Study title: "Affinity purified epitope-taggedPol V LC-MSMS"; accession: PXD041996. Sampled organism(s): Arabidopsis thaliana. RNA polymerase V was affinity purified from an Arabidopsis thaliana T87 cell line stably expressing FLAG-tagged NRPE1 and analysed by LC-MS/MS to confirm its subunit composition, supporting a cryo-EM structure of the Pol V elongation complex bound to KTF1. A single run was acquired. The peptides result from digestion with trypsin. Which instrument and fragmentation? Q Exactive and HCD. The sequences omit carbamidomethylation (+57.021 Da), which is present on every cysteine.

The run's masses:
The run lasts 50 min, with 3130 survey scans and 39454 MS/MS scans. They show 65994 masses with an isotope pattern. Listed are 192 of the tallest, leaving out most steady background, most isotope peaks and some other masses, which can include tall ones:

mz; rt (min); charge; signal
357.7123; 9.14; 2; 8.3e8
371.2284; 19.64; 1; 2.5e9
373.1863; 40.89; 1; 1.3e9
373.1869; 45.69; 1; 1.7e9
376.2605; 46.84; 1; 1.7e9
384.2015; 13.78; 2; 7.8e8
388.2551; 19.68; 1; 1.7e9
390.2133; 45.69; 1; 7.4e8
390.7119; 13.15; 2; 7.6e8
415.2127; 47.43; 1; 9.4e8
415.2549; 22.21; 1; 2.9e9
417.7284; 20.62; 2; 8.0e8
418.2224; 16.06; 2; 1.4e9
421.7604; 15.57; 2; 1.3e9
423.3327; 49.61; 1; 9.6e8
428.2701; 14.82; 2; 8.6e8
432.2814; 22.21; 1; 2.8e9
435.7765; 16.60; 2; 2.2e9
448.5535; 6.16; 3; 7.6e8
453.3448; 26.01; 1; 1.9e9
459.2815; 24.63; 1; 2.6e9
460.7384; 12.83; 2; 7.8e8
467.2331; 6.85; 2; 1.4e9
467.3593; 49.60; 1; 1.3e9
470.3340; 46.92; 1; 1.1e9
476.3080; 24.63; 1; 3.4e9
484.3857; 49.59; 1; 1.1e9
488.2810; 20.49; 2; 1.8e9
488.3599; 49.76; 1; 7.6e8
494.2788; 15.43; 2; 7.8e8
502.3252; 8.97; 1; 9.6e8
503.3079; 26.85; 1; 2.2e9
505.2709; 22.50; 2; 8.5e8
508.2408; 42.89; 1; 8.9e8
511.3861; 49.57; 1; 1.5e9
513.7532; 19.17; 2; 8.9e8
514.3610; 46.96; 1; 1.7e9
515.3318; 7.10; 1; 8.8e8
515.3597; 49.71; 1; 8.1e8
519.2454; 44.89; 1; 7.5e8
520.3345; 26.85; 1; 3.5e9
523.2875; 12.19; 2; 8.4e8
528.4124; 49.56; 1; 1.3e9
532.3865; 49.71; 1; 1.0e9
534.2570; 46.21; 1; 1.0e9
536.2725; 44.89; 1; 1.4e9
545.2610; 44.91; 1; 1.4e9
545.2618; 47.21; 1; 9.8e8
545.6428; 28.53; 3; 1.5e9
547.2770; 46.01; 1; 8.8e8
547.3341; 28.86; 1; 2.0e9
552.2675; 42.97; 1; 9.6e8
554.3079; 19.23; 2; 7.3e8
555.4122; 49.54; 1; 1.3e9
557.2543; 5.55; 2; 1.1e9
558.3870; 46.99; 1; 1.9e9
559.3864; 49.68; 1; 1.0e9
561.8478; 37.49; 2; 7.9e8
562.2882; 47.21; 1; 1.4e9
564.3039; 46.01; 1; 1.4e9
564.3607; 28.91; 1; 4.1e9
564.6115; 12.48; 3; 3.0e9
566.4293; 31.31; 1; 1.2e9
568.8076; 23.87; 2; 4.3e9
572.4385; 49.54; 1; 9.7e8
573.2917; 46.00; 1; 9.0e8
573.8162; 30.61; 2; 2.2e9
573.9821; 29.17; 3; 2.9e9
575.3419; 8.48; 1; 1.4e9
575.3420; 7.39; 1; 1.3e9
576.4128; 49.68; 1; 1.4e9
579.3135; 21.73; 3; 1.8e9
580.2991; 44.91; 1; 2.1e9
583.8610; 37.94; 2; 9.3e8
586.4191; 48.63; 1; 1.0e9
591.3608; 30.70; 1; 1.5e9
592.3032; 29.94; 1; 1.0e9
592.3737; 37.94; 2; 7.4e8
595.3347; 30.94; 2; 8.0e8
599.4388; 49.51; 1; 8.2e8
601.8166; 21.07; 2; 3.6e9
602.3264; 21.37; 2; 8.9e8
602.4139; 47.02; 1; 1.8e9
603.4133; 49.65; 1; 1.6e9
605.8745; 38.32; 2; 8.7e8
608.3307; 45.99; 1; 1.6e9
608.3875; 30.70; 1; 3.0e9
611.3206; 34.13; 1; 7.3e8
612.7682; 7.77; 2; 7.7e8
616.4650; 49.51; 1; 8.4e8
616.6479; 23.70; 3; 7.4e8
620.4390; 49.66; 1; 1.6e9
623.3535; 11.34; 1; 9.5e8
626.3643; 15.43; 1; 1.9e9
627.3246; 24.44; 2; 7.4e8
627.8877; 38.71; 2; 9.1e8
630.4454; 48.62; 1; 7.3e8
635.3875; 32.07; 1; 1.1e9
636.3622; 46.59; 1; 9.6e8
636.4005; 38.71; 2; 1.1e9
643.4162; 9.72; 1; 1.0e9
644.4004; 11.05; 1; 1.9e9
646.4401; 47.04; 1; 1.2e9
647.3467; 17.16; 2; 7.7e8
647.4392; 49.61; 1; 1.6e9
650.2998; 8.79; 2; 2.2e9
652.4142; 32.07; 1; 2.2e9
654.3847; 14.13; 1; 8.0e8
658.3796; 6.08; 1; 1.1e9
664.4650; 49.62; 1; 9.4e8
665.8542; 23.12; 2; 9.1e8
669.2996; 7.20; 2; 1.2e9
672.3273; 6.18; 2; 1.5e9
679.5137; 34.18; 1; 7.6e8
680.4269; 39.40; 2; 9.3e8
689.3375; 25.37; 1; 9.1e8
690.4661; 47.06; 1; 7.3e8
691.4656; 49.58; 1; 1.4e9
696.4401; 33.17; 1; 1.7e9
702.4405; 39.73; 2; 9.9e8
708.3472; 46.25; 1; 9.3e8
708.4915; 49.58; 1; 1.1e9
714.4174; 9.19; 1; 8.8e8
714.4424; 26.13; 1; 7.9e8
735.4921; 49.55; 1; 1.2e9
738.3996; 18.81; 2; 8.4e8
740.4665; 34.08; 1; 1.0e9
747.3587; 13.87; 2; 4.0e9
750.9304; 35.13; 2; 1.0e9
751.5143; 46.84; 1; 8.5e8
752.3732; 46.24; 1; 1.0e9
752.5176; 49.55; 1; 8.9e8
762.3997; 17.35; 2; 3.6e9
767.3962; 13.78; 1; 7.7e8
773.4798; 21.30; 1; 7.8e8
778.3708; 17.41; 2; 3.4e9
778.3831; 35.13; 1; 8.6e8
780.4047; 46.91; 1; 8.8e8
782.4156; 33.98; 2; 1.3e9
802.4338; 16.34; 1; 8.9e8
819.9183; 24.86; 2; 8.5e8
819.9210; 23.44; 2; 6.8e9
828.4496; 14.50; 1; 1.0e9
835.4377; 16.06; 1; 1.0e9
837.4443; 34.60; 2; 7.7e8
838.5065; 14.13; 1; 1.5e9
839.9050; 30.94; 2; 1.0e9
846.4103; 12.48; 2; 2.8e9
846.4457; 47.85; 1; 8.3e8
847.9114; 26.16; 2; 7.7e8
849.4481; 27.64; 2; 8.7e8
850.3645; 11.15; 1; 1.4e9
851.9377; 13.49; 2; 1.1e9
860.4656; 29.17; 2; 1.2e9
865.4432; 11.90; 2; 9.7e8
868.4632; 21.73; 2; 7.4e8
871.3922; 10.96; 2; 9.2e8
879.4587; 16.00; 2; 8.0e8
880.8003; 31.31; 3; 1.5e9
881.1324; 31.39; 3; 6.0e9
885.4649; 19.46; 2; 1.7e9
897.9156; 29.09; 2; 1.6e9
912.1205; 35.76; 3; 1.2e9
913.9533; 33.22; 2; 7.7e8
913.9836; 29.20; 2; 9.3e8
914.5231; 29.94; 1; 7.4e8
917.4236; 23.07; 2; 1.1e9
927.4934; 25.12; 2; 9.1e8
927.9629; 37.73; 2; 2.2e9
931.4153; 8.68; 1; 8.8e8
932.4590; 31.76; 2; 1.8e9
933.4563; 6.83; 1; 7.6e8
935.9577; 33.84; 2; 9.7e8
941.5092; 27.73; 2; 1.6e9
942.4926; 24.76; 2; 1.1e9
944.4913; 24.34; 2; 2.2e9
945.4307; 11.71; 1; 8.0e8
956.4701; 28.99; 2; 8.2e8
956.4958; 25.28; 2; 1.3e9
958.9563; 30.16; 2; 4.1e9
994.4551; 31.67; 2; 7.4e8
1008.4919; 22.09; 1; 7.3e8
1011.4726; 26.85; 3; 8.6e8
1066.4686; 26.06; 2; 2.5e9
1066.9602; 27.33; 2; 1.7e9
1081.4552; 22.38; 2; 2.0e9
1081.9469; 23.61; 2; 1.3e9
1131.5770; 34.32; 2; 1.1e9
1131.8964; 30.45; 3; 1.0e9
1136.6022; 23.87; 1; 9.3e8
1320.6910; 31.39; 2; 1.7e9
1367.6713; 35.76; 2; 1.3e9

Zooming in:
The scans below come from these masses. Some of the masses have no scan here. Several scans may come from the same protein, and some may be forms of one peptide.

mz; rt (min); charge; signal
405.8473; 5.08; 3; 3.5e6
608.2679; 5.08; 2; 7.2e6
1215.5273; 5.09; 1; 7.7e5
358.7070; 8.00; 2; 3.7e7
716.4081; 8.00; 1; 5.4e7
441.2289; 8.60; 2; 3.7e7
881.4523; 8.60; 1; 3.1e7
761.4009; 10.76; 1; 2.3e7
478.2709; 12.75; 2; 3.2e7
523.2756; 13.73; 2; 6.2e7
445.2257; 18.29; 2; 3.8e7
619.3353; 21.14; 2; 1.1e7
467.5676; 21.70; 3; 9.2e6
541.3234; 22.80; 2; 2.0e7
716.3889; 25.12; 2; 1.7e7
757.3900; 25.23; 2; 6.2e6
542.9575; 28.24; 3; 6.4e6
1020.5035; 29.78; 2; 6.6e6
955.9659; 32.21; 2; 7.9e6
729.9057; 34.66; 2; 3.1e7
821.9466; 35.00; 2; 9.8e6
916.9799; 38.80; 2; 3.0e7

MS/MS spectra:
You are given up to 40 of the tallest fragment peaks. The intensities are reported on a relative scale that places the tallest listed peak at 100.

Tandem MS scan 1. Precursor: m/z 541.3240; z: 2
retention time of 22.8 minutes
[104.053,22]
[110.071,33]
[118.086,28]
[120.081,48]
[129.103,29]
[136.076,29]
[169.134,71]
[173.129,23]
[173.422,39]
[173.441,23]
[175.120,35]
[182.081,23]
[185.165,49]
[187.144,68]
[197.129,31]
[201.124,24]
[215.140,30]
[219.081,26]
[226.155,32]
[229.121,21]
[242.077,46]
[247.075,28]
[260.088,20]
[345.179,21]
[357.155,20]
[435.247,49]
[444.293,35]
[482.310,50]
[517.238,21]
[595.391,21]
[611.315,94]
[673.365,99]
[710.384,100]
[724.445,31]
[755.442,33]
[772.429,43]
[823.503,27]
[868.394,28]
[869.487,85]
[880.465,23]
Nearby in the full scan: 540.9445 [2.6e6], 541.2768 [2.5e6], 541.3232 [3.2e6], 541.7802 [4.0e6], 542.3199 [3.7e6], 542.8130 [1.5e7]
Best candidate: VLPVNDLGVR
ID confidence: 99%
Runners-up: -
Source protein: F18O14.25 (Q9LN45)
Assignments:
m/z 175.12: y_1 +R
m/z 444.29: y_4 +LGV
m/z 673.37: y_6 +ND
m/z 772.43: y_7 +V
m/z 869.49: y_8 +P
m/z 435.25: y_8++
m/z 185.17: a_2

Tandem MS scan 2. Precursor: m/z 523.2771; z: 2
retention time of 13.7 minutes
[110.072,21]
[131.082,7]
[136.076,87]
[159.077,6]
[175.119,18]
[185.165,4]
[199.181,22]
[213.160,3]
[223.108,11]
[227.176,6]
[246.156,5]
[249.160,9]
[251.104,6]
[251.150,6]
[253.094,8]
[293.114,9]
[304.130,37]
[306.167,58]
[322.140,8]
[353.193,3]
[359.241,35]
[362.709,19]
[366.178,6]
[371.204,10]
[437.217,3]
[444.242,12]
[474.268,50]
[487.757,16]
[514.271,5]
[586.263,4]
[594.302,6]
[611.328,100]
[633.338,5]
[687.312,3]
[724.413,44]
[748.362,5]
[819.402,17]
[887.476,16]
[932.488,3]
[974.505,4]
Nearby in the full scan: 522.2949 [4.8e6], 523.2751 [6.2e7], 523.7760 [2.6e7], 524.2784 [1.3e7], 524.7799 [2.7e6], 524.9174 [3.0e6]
Best candidate: ASYLHDLAR
ID confidence: 99%
Runners-up: -
Source protein: F18O14.25 (Q9LN45)
Assignments:
m/z 175.12: y_1 +R
m/z 246.16: y_2 +A
m/z 359.24: y_3 +L
m/z 474.27: y_4 +D
m/z 611.33: y_5 +H
m/z 306.17: y_5++
m/z 724.41: y_6 +L
m/z 362.71: y_6++
m/z 887.48: y_7 +Y
m/z 444.24: y_7++
m/z 974.51: y_8 +S
m/z 487.76: y_8++
m/z 159.08: b_2 +AS
m/z 322.14: b_3 +Y
m/z 687.31: b_6 +LHD
m/z 594.30: y_5-NH3
m/z 304.13: b_3-H2O
m/z 131.08: a_2
m/z 514.27: p-H2O++
m/z 223.11: int SY-CO
m/z 251.10: int SY
m/z 251.15: int LH
m/z 253.09: int HD
m/z 366.18: int LHD
m/z 437.22: int HDLA
m/z 110.07: immonium H
m/z 136.08: immonium Y

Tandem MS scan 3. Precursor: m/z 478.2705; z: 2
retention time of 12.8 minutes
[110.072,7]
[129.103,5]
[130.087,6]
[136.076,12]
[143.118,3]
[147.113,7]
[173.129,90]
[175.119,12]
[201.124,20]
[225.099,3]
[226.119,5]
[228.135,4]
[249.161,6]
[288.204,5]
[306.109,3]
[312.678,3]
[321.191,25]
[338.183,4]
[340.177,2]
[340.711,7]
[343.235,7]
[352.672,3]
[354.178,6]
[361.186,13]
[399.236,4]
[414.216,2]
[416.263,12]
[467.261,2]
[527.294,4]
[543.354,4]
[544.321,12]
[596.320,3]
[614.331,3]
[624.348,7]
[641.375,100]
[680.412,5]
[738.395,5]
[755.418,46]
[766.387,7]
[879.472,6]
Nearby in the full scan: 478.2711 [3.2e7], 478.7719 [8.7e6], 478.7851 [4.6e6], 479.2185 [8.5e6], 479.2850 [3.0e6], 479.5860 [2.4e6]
Best candidate: SLNPQQLR
ID confidence: 99%
Runners-up: -
Source protein: F18O14.25 (Q9LN45)
Assignments:
m/z 175.12: y_1 +R
m/z 288.20: y_2 +L
m/z 416.26: y_3 +Q
m/z 544.32: y_4 +Q
m/z 641.38: y_5 +P
m/z 321.19: y_5++
m/z 755.42: y_6 +N
m/z 201.12: b_2 +SL
m/z 399.24: y_3-NH3
m/z 527.29: y_4-NH3
m/z 624.35: y_5-NH3
m/z 312.68: y_5-NH3++
m/z 738.40: y_6-NH3
m/z 173.13: a_2
m/z 226.12: int PQ
m/z 228.14: int LN
m/z 354.18: int PQQ
m/z 467.26: int PQQL

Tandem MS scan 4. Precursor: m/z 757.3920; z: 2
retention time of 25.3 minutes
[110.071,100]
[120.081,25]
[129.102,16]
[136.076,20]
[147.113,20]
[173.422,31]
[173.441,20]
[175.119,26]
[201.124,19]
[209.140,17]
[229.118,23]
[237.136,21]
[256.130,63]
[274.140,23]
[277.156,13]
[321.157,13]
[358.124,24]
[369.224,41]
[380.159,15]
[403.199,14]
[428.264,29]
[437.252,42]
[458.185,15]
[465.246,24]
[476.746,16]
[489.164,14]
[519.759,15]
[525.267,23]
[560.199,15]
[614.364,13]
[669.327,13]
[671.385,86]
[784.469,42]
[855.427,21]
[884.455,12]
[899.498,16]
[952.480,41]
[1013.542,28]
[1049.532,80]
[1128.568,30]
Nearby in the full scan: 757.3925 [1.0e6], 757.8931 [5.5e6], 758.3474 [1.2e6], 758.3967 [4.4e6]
Best candidate: IDVHPPPTFESFK
ID confidence: 75%
Runners-up: none of these (prob. 25%)
Source protein: F18O14.25 (Q9LN45), if the peptide is right
Assignments:
m/z 147.11: y_1 +K
m/z 855.43: y_7
m/z 952.48: y_8 +P
m/z 476.75: y_8++
m/z 1049.53: y_9 +P
m/z 525.27: y_9++
m/z 229.12: b_2 +ID
m/z 465.25: b_4 +VH
m/z 129.10: y_1-H2O
m/z 277.16: y_2-NH3
m/z 201.12: a_2
m/z 437.25: a_4
m/z 669.33: int PPPTFE
m/z 110.07: immonium H
m/z 120.08: immonium F

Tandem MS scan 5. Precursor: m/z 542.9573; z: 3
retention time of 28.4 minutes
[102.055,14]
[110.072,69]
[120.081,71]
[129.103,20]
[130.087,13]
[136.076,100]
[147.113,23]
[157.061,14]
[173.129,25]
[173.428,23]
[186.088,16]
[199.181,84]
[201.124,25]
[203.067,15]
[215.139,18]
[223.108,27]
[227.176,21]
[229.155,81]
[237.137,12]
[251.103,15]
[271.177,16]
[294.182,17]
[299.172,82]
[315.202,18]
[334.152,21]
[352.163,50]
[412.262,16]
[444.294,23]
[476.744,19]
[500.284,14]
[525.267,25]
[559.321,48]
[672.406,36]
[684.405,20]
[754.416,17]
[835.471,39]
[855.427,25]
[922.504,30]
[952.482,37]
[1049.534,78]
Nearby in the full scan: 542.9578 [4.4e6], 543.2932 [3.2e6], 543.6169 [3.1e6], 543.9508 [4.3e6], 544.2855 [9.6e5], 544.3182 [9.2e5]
Best candidate: LIDVHPPPTFESFK
ID confidence: 90%
Runners-up: -
Source protein: F18O14.25 (Q9LN45)
Assignments:
m/z 147.11: y_1 +K
m/z 294.18: y_2 +F
m/z 855.43: y_7
m/z 952.48: y_8 +P
m/z 476.74: y_8++
m/z 1049.53: y_9 +P
m/z 525.27: y_9++
m/z 227.18: b_2 +LI
m/z 129.10: y_1-H2O
m/z 130.09: y_1-NH3
m/z 199.18: a_2
m/z 352.16: int DVH
m/z 102.06: immonium E
m/z 110.07: immonium H
m/z 120.08: immonium F

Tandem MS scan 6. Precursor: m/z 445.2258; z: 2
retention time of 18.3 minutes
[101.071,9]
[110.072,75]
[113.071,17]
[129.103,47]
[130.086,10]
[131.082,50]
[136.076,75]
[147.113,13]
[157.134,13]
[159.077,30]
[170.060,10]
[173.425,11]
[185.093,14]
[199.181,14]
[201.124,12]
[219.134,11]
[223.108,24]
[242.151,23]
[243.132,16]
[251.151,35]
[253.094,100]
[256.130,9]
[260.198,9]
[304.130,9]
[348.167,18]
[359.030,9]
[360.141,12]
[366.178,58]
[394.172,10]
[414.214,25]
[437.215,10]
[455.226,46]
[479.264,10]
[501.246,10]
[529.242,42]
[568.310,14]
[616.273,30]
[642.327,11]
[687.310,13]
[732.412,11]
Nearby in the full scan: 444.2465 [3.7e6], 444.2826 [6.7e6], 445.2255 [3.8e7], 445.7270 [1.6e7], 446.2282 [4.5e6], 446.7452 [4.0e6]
Against scan 2, the neutral mass is about 156.10 Da lighter. The peaks in common include scan 2's b_2 and b_6. Moved by the same mass: scan 2's y_5 to 455.23 (y_4 here), y_6 to 568.31 (y_5 here).
Best candidate: ASYLHDLA
ID confidence: 98%
Runners-up: -
Source protein: F18O14.25 (Q9LN45)
Assignments:
m/z 455.23: y_4
m/z 568.31: y_5 +L
m/z 159.08: b_2 +AS
m/z 687.31: b_6
m/z 437.22: y_4-H2O
m/z 304.13: b_3-H2O
m/z 131.08: a_2
m/z 366.18: int LHD
m/z 414.21: int YLH
m/z 479.26: int LHDL
m/z 501.25: int SYLH
m/z 529.24: int YLHD
m/z 110.07: immonium H
m/z 136.08: immonium Y

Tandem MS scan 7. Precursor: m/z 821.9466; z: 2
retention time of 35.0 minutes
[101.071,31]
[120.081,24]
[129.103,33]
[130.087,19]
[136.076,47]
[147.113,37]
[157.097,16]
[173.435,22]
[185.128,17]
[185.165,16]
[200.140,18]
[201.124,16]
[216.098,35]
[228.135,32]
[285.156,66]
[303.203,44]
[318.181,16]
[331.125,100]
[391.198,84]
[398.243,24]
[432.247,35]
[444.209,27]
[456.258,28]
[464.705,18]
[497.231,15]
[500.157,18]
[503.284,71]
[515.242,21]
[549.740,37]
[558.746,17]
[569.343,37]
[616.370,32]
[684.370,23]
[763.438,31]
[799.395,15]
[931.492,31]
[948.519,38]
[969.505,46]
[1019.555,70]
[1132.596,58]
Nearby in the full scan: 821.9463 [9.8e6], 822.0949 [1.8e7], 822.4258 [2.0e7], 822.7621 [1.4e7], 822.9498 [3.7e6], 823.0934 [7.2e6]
Best candidate: GVQLLYGLDDLPRPS
ID confidence: 99%
Runners-up: -
Source protein: F18O14.25 (Q9LN45)
Assignments:
m/z 456.26: y_4
m/z 569.34: y_5 +L
m/z 684.37: y_6 +D
m/z 799.40: y_7 +D
m/z 969.51: y_9 +GL
m/z 157.10: b_2 +GV
m/z 285.16: b_3 +Q
m/z 398.24: b_4 +L
m/z 391.20: y_7-H2O++
m/z 129.10: a_2
m/z 101.07: immonium Q
m/z 136.08: immonium Y

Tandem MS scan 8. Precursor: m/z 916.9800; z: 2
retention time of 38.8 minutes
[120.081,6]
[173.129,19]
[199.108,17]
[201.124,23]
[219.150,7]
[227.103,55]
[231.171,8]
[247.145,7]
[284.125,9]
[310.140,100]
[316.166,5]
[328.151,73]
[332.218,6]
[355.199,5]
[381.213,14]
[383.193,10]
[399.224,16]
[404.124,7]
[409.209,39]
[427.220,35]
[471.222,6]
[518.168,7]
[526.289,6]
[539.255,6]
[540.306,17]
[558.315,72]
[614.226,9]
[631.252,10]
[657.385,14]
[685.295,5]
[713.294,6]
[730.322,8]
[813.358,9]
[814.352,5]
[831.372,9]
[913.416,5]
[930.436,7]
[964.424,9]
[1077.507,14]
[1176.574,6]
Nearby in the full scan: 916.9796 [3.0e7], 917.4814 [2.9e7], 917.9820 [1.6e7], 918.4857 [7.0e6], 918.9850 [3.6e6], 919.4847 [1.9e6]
Best candidate: FVSLCGGENLVVPETVL
ID confidence: 90%
Runners-up: -
Source protein: F18O14.25 (Q9LN45)
Assignments:
m/z 231.17: y_2 +VL
m/z 332.22: y_3 +T
m/z 558.32: y_5 +PE
m/z 657.39: y_6 +V
m/z 247.15: b_2 +FV
m/z 964.42: b_9
m/z 1077.51: b_10 +L
m/z 1176.57: b_11 +V
m/z 540.31: y_5-H2O
m/z 316.17: b_3-H2O
m/z 219.15: a_2
m/z 310.14: int PET-H2O
m/z 328.15: int PET
m/z 404.12: int CGGE
m/z 427.22: int VPET
m/z 120.08: immonium F

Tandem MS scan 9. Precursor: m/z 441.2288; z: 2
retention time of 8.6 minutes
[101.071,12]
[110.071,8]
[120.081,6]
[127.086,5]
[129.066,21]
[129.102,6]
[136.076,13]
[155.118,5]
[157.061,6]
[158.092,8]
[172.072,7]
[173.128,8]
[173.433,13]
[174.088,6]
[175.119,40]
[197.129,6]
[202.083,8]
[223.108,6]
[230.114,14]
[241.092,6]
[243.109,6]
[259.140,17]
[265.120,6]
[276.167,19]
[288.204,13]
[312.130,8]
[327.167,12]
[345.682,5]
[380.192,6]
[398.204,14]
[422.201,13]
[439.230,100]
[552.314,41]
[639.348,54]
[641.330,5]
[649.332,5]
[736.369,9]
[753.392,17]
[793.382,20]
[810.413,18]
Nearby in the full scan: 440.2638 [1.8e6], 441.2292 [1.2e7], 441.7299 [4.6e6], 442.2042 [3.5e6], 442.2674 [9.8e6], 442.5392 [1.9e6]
Best candidate: AGNSIYTR
ID confidence: 99%
Runners-up: -
Source protein: F18O14.25 (Q9LN45)
Assignments:
m/z 175.12: y_1 +R
m/z 276.17: y_2 +T
m/z 439.23: y_3 +Y
m/z 552.31: y_4 +I
m/z 639.35: y_5 +S
m/z 753.39: y_6 +N
m/z 810.41: y_7 +G
m/z 129.07: b_2 +AG
m/z 243.11: b_3 +N
m/z 158.09: y_1-NH3
m/z 259.14: y_2-NH3
m/z 422.20: y_3-NH3
m/z 736.37: y_6-NH3
m/z 793.38: y_7-NH3
m/z 312.13: b_4-H2O
m/z 101.07: a_2
m/z 172.07: int GN
m/z 174.09: int NS-CO
m/z 202.08: int NS
m/z 265.12: int YT
m/z 136.08: immonium Y

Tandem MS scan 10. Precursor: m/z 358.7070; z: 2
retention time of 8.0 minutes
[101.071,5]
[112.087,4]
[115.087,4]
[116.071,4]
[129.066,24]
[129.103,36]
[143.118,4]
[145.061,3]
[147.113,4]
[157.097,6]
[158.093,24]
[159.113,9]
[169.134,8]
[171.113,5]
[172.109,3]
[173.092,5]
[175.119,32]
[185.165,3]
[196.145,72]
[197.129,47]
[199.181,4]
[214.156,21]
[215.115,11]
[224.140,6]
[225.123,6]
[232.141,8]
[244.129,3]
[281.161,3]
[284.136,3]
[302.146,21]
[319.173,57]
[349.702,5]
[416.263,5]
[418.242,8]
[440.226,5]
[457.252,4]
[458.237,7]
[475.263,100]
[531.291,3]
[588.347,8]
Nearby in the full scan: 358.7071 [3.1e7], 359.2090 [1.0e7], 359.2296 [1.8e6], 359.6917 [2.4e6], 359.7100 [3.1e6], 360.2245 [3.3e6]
Best candidate: QIGVSGR
ID confidence: 99%
Runners-up: -
Source protein: F18O14.25 (Q9LN45)
Assignments:
m/z 175.12: y_1 +R
m/z 232.14: y_2 +G
m/z 319.17: y_3 +S
m/z 418.24: y_4 +V
m/z 475.26: y_5 +G
m/z 588.35: y_6 +I
m/z 158.09: y_1-NH3
m/z 215.12: y_2-NH3
m/z 302.15: y_3-NH3
m/z 457.25: y_5-H2O
m/z 458.24: y_5-NH3
m/z 224.14: b_2-H2O
m/z 225.12: b_2-NH3
m/z 281.16: b_3-H2O
m/z 101.07: a_1
m/z 214.16: a_2
m/z 349.70: p-H2O++
m/z 129.10: int GV-CO
m/z 143.12: int IG-CO
m/z 145.06: int SG
m/z 157.10: int GV
m/z 171.11: int IG
m/z 244.13: int GVS
m/z 112.09: immonium R-NH3

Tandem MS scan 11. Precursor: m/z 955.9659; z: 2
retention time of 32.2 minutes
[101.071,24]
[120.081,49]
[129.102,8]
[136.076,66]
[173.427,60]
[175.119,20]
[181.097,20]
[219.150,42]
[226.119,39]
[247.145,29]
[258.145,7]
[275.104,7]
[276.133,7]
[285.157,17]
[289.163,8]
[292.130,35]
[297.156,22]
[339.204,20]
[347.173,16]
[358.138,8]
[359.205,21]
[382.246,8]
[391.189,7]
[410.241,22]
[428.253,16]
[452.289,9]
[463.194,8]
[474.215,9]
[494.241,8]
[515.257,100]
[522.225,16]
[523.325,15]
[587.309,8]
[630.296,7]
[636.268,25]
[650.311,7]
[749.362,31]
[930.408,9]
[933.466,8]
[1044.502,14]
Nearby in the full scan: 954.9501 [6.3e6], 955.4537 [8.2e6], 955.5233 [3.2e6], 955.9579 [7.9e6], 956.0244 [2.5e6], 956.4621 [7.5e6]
Best candidate: YQNGILSDSAILNMDEK
ID confidence: 90%
Runners-up: -
Source protein: F18O14.25 (Q9LN45)
Assignments:
m/z 391.19: y_3 +DEK
m/z 522.23: y_4 +M
m/z 636.27: y_5 +N
m/z 749.36: y_6 +L
m/z 933.47: y_8 +AI
m/z 292.13: b_2 +YQ
m/z 463.19: b_4 +NG
m/z 129.10: y_1-H2O
m/z 258.15: y_2-H2O
m/z 275.10: b_2-NH3
m/z 285.16: int NGI
m/z 101.07: immonium Q
m/z 136.08: immonium Y

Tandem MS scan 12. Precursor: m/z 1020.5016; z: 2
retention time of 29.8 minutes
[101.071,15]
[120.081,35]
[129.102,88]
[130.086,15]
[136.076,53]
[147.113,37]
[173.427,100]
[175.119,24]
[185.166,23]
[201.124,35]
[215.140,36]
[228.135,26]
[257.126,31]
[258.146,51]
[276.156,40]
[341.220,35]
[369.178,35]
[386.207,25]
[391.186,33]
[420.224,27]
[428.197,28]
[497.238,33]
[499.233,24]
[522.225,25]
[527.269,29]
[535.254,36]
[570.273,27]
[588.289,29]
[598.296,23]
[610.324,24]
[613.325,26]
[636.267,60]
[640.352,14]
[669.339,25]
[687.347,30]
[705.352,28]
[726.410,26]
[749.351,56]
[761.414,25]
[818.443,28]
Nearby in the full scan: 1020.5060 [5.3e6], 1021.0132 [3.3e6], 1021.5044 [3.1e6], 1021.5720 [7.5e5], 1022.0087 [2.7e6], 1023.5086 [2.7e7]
Compared with scan 11, this peptide measures about 129.07 Da heavier. Shared peaks include scan 11's y_3, y_4, y_5 and y_6.
Best candidate: KYQN(deam)GILSDSAILNMDEK
ID confidence: 98%
Runners-up: -
Source protein: F18O14.25 (Q9LN45)
Assignments:
m/z 147.11: y_1 +K
m/z 276.16: y_2 +E
m/z 391.19: y_3 +D
m/z 522.23: y_4 +M
m/z 636.27: y_5 +N
m/z 749.35: y_6 +L
m/z 420.22: b_3 +KYQ
m/z 535.25: b_4 +N(deam)
m/z 705.35: b_6 +GI
m/z 818.44: b_7 +L
m/z 129.10: y_1-H2O
m/z 130.09: y_1-NH3
m/z 258.15: y_2-H2O
m/z 687.35: b_6-H2O
m/z 341.22: int ILN
m/z 101.07: immonium Q
m/z 136.08: immonium Y

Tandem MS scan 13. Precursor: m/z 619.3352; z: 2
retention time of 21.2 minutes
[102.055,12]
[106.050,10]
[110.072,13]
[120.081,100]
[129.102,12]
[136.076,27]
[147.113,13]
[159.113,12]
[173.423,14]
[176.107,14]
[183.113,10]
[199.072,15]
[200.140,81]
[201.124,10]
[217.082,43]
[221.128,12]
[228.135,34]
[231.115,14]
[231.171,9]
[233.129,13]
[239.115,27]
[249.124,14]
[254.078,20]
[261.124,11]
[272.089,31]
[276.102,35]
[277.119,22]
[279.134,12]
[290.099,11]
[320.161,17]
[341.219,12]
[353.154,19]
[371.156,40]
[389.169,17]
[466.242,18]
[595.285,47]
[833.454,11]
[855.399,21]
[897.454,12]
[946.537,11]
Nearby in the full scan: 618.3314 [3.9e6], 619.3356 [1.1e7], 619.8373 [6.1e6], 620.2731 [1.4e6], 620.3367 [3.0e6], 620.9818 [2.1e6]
Best candidate: NILYQQLAM(ox)K
ID confidence: 90%
Runners-up: -
Source protein: F18O14.25 (Q9LN45)
Assignments:
m/z 147.11: y_1 +K
m/z 897.45: y_7
m/z 228.14: b_2 +NI
m/z 341.22: b_3 +L
m/z 129.10: y_1-H2O
m/z 277.12: y_2-NH3
m/z 833.45: y_7-CH4SO
m/z 946.54: y_8-CH4SO
m/z 200.14: a_2
m/z 136.08: immonium Y

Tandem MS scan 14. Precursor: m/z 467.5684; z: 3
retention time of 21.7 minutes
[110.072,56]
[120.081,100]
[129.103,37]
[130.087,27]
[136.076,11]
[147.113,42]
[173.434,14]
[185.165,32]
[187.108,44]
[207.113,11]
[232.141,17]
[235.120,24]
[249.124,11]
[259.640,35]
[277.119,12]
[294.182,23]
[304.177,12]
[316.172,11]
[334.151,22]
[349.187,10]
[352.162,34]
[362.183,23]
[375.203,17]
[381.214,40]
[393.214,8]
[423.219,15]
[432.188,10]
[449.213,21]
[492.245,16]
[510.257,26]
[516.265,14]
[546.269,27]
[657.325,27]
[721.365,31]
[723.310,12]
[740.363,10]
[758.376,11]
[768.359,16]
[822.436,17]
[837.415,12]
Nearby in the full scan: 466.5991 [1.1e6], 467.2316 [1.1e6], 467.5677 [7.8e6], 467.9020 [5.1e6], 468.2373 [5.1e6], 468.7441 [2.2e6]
Best candidate: DVHPPPTFESFK
ID confidence: 99%
Runners-up: -
Source protein: F18O14.25 (Q9LN45)
Assignments:
m/z 147.11: y_1 +K
m/z 294.18: y_2 +F
m/z 381.21: y_3 +S
m/z 510.26: y_4 +E
m/z 657.33: y_5 +F
m/z 758.38: y_6 +T
m/z 352.16: b_3 +DVH
m/z 449.21: b_4 +P
m/z 546.27: b_5 +P
m/z 129.10: y_1-H2O
m/z 130.09: y_1-NH3
m/z 492.25: y_4-H2O
m/z 740.36: y_6-H2O
m/z 837.42: y_7-H2O
m/z 516.27: y_9-H2O++
m/z 334.15: b_3-H2O
m/z 187.11: a_2
m/z 235.12: int HP
m/z 249.12: int TF
m/z 277.12: int FE
m/z 393.21: int PPPT
m/z 110.07: immonium H
m/z 120.08: immonium F

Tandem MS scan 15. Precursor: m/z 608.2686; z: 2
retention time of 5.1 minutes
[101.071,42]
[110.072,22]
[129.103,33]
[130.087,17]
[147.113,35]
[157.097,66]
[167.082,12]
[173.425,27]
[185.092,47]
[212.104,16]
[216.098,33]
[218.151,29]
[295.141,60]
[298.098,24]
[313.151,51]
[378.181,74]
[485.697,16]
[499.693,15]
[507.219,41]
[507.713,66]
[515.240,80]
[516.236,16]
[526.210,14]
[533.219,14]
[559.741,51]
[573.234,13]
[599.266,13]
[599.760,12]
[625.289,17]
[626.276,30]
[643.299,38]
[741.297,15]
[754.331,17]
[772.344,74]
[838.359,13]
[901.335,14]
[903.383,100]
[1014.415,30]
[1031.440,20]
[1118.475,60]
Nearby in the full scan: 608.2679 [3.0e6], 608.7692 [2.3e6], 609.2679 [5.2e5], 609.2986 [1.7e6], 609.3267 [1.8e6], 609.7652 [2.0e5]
Best candidate: PSQMEQHCAK
ID confidence: 99%
Runners-up: -
Source protein: F18O14.25 (Q9LN45)
Assignments:
m/z 147.11: y_1 +K
m/z 218.15: y_2 +A
m/z 378.18: y_3 +C
m/z 515.24: y_4 +H
m/z 643.30: y_5 +Q
m/z 772.34: y_6 +E
m/z 903.38: y_7 +M
m/z 1031.44: y_8 +Q
m/z 1118.48: y_9 +S
m/z 559.74: y_9++
m/z 185.09: b_2 +PS
m/z 313.15: b_3 +Q
m/z 573.23: b_5 +ME
m/z 838.36: b_7 +QH
m/z 499.69: b_8++ +C
m/z 129.10: y_1-H2O
m/z 130.09: y_1-NH3
m/z 626.28: y_5-NH3
m/z 754.33: y_6-H2O
m/z 1014.42: y_8-NH3
m/z 507.22: y_8-H2O++
m/z 507.71: y_8-NH3++
m/z 167.08: b_2-H2O
m/z 295.14: b_3-H2O
m/z 526.21: b_9-H2O++
m/z 157.10: a_2
m/z 599.27: p-H2O++
m/z 599.76: p-NH3++
m/z 216.10: int SQ
m/z 298.10: int HC
m/z 101.07: immonium Q
m/z 110.07: immonium H

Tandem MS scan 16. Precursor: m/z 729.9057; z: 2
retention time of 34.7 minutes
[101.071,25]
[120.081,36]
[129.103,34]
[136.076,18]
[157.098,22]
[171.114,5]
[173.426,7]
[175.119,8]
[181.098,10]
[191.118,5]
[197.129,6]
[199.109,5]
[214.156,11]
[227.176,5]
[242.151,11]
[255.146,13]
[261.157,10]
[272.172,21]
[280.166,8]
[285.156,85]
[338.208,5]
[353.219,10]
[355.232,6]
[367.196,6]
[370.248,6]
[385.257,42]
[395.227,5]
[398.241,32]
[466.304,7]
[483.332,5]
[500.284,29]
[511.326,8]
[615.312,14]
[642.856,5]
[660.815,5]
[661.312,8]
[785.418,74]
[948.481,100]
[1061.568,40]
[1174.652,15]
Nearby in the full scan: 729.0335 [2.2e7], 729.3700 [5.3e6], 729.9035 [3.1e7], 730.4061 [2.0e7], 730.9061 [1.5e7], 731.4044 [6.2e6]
Against scan 7, this peptide measures about 184.08 Da lighter. The peaks in common include scan 7's b_2, b_3 and b_4. Moved by the same mass: scan 7's y_4 to 272.17 (y_2 here), y_5 to 385.26 (y_3 here), y_6 to 500.28 (y_4 here), y_7 to 615.31 (y_5 here), y_9 to 785.42 (y_7 here).
Best candidate: GVQLLYGLDDLPR
ID confidence: 99%
Runners-up: -
Source protein: F18O14.25 (Q9LN45)
Assignments:
m/z 175.12: y_1 +R
m/z 272.17: y_2 +P
m/z 385.26: y_3 +L
m/z 500.28: y_4 +D
m/z 615.31: y_5 +D
m/z 785.42: y_7 +GL
m/z 948.48: y_8 +Y
m/z 1061.57: y_9 +L
m/z 1174.65: y_10 +L
m/z 157.10: b_2 +GV
m/z 285.16: b_3 +Q
m/z 398.24: b_4 +L
m/z 511.33: b_5 +L
m/z 255.15: y_2-NH3
m/z 642.86: y_11-H2O++
m/z 129.10: a_2
m/z 370.25: a_4
m/z 483.33: a_5
m/z 171.11: int GL
m/z 214.16: int QL-CO
m/z 227.18: int LL
m/z 242.15: int QL
m/z 101.07: immonium Q
m/z 136.08: immonium Y

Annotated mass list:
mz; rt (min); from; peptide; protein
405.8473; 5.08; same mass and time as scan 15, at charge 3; PSQMEQHCAK; F18O14.25 (Q9LN45)
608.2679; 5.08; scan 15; PSQMEQHCAK; F18O14.25 (Q9LN45)
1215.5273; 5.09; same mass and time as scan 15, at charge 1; PSQMEQHCAK; F18O14.25 (Q9LN45)
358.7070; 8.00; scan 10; QIGVSGR; F18O14.25 (Q9LN45)
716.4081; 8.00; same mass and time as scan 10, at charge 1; QIGVSGR; F18O14.25 (Q9LN45)
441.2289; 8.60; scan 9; AGNSIYTR; F18O14.25 (Q9LN45)
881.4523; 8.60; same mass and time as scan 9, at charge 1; AGNSIYTR; F18O14.25 (Q9LN45)
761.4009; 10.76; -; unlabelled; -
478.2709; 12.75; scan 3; SLNPQQLR; F18O14.25 (Q9LN45)
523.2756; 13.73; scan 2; ASYLHDLAR; F18O14.25 (Q9LN45)
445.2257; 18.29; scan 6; ASYLHDLA; F18O14.25 (Q9LN45)
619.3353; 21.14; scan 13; NILYQQLAM(ox)K; F18O14.25 (Q9LN45)
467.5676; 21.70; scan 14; DVHPPPTFESFK; F18O14.25 (Q9LN45)
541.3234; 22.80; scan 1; VLPVNDLGVR; F18O14.25 (Q9LN45)
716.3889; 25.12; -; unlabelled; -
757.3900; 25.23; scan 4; IDVHPPPTFESFK (uncertain); F18O14.25 (Q9LN45), if the peptide is right
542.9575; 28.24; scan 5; LIDVHPPPTFESFK; F18O14.25 (Q9LN45)
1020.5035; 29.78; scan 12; KYQN(deam)GILSDSAILNMDEK; F18O14.25 (Q9LN45)
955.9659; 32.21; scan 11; YQNGILSDSAILNMDEK; F18O14.25 (Q9LN45)
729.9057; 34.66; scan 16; GVQLLYGLDDLPR; F18O14.25 (Q9LN45)
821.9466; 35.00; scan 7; GVQLLYGLDDLPRPS; F18O14.25 (Q9LN45)
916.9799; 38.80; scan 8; FVSLCGGENLVVPETVL; F18O14.25 (Q9LN45)

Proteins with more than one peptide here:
- Scans 1, 2, 3, 5, 6, 7, 8, 9, 10, 11, 12, 13, 14, 15 and 16: 15 peptides of F18O14.25 (Q9LN45). These scans cover residues 156-169, 178-227, 229-255, 285-294 and 296-318 of its 1314 residues. Scan 4 may belong here too.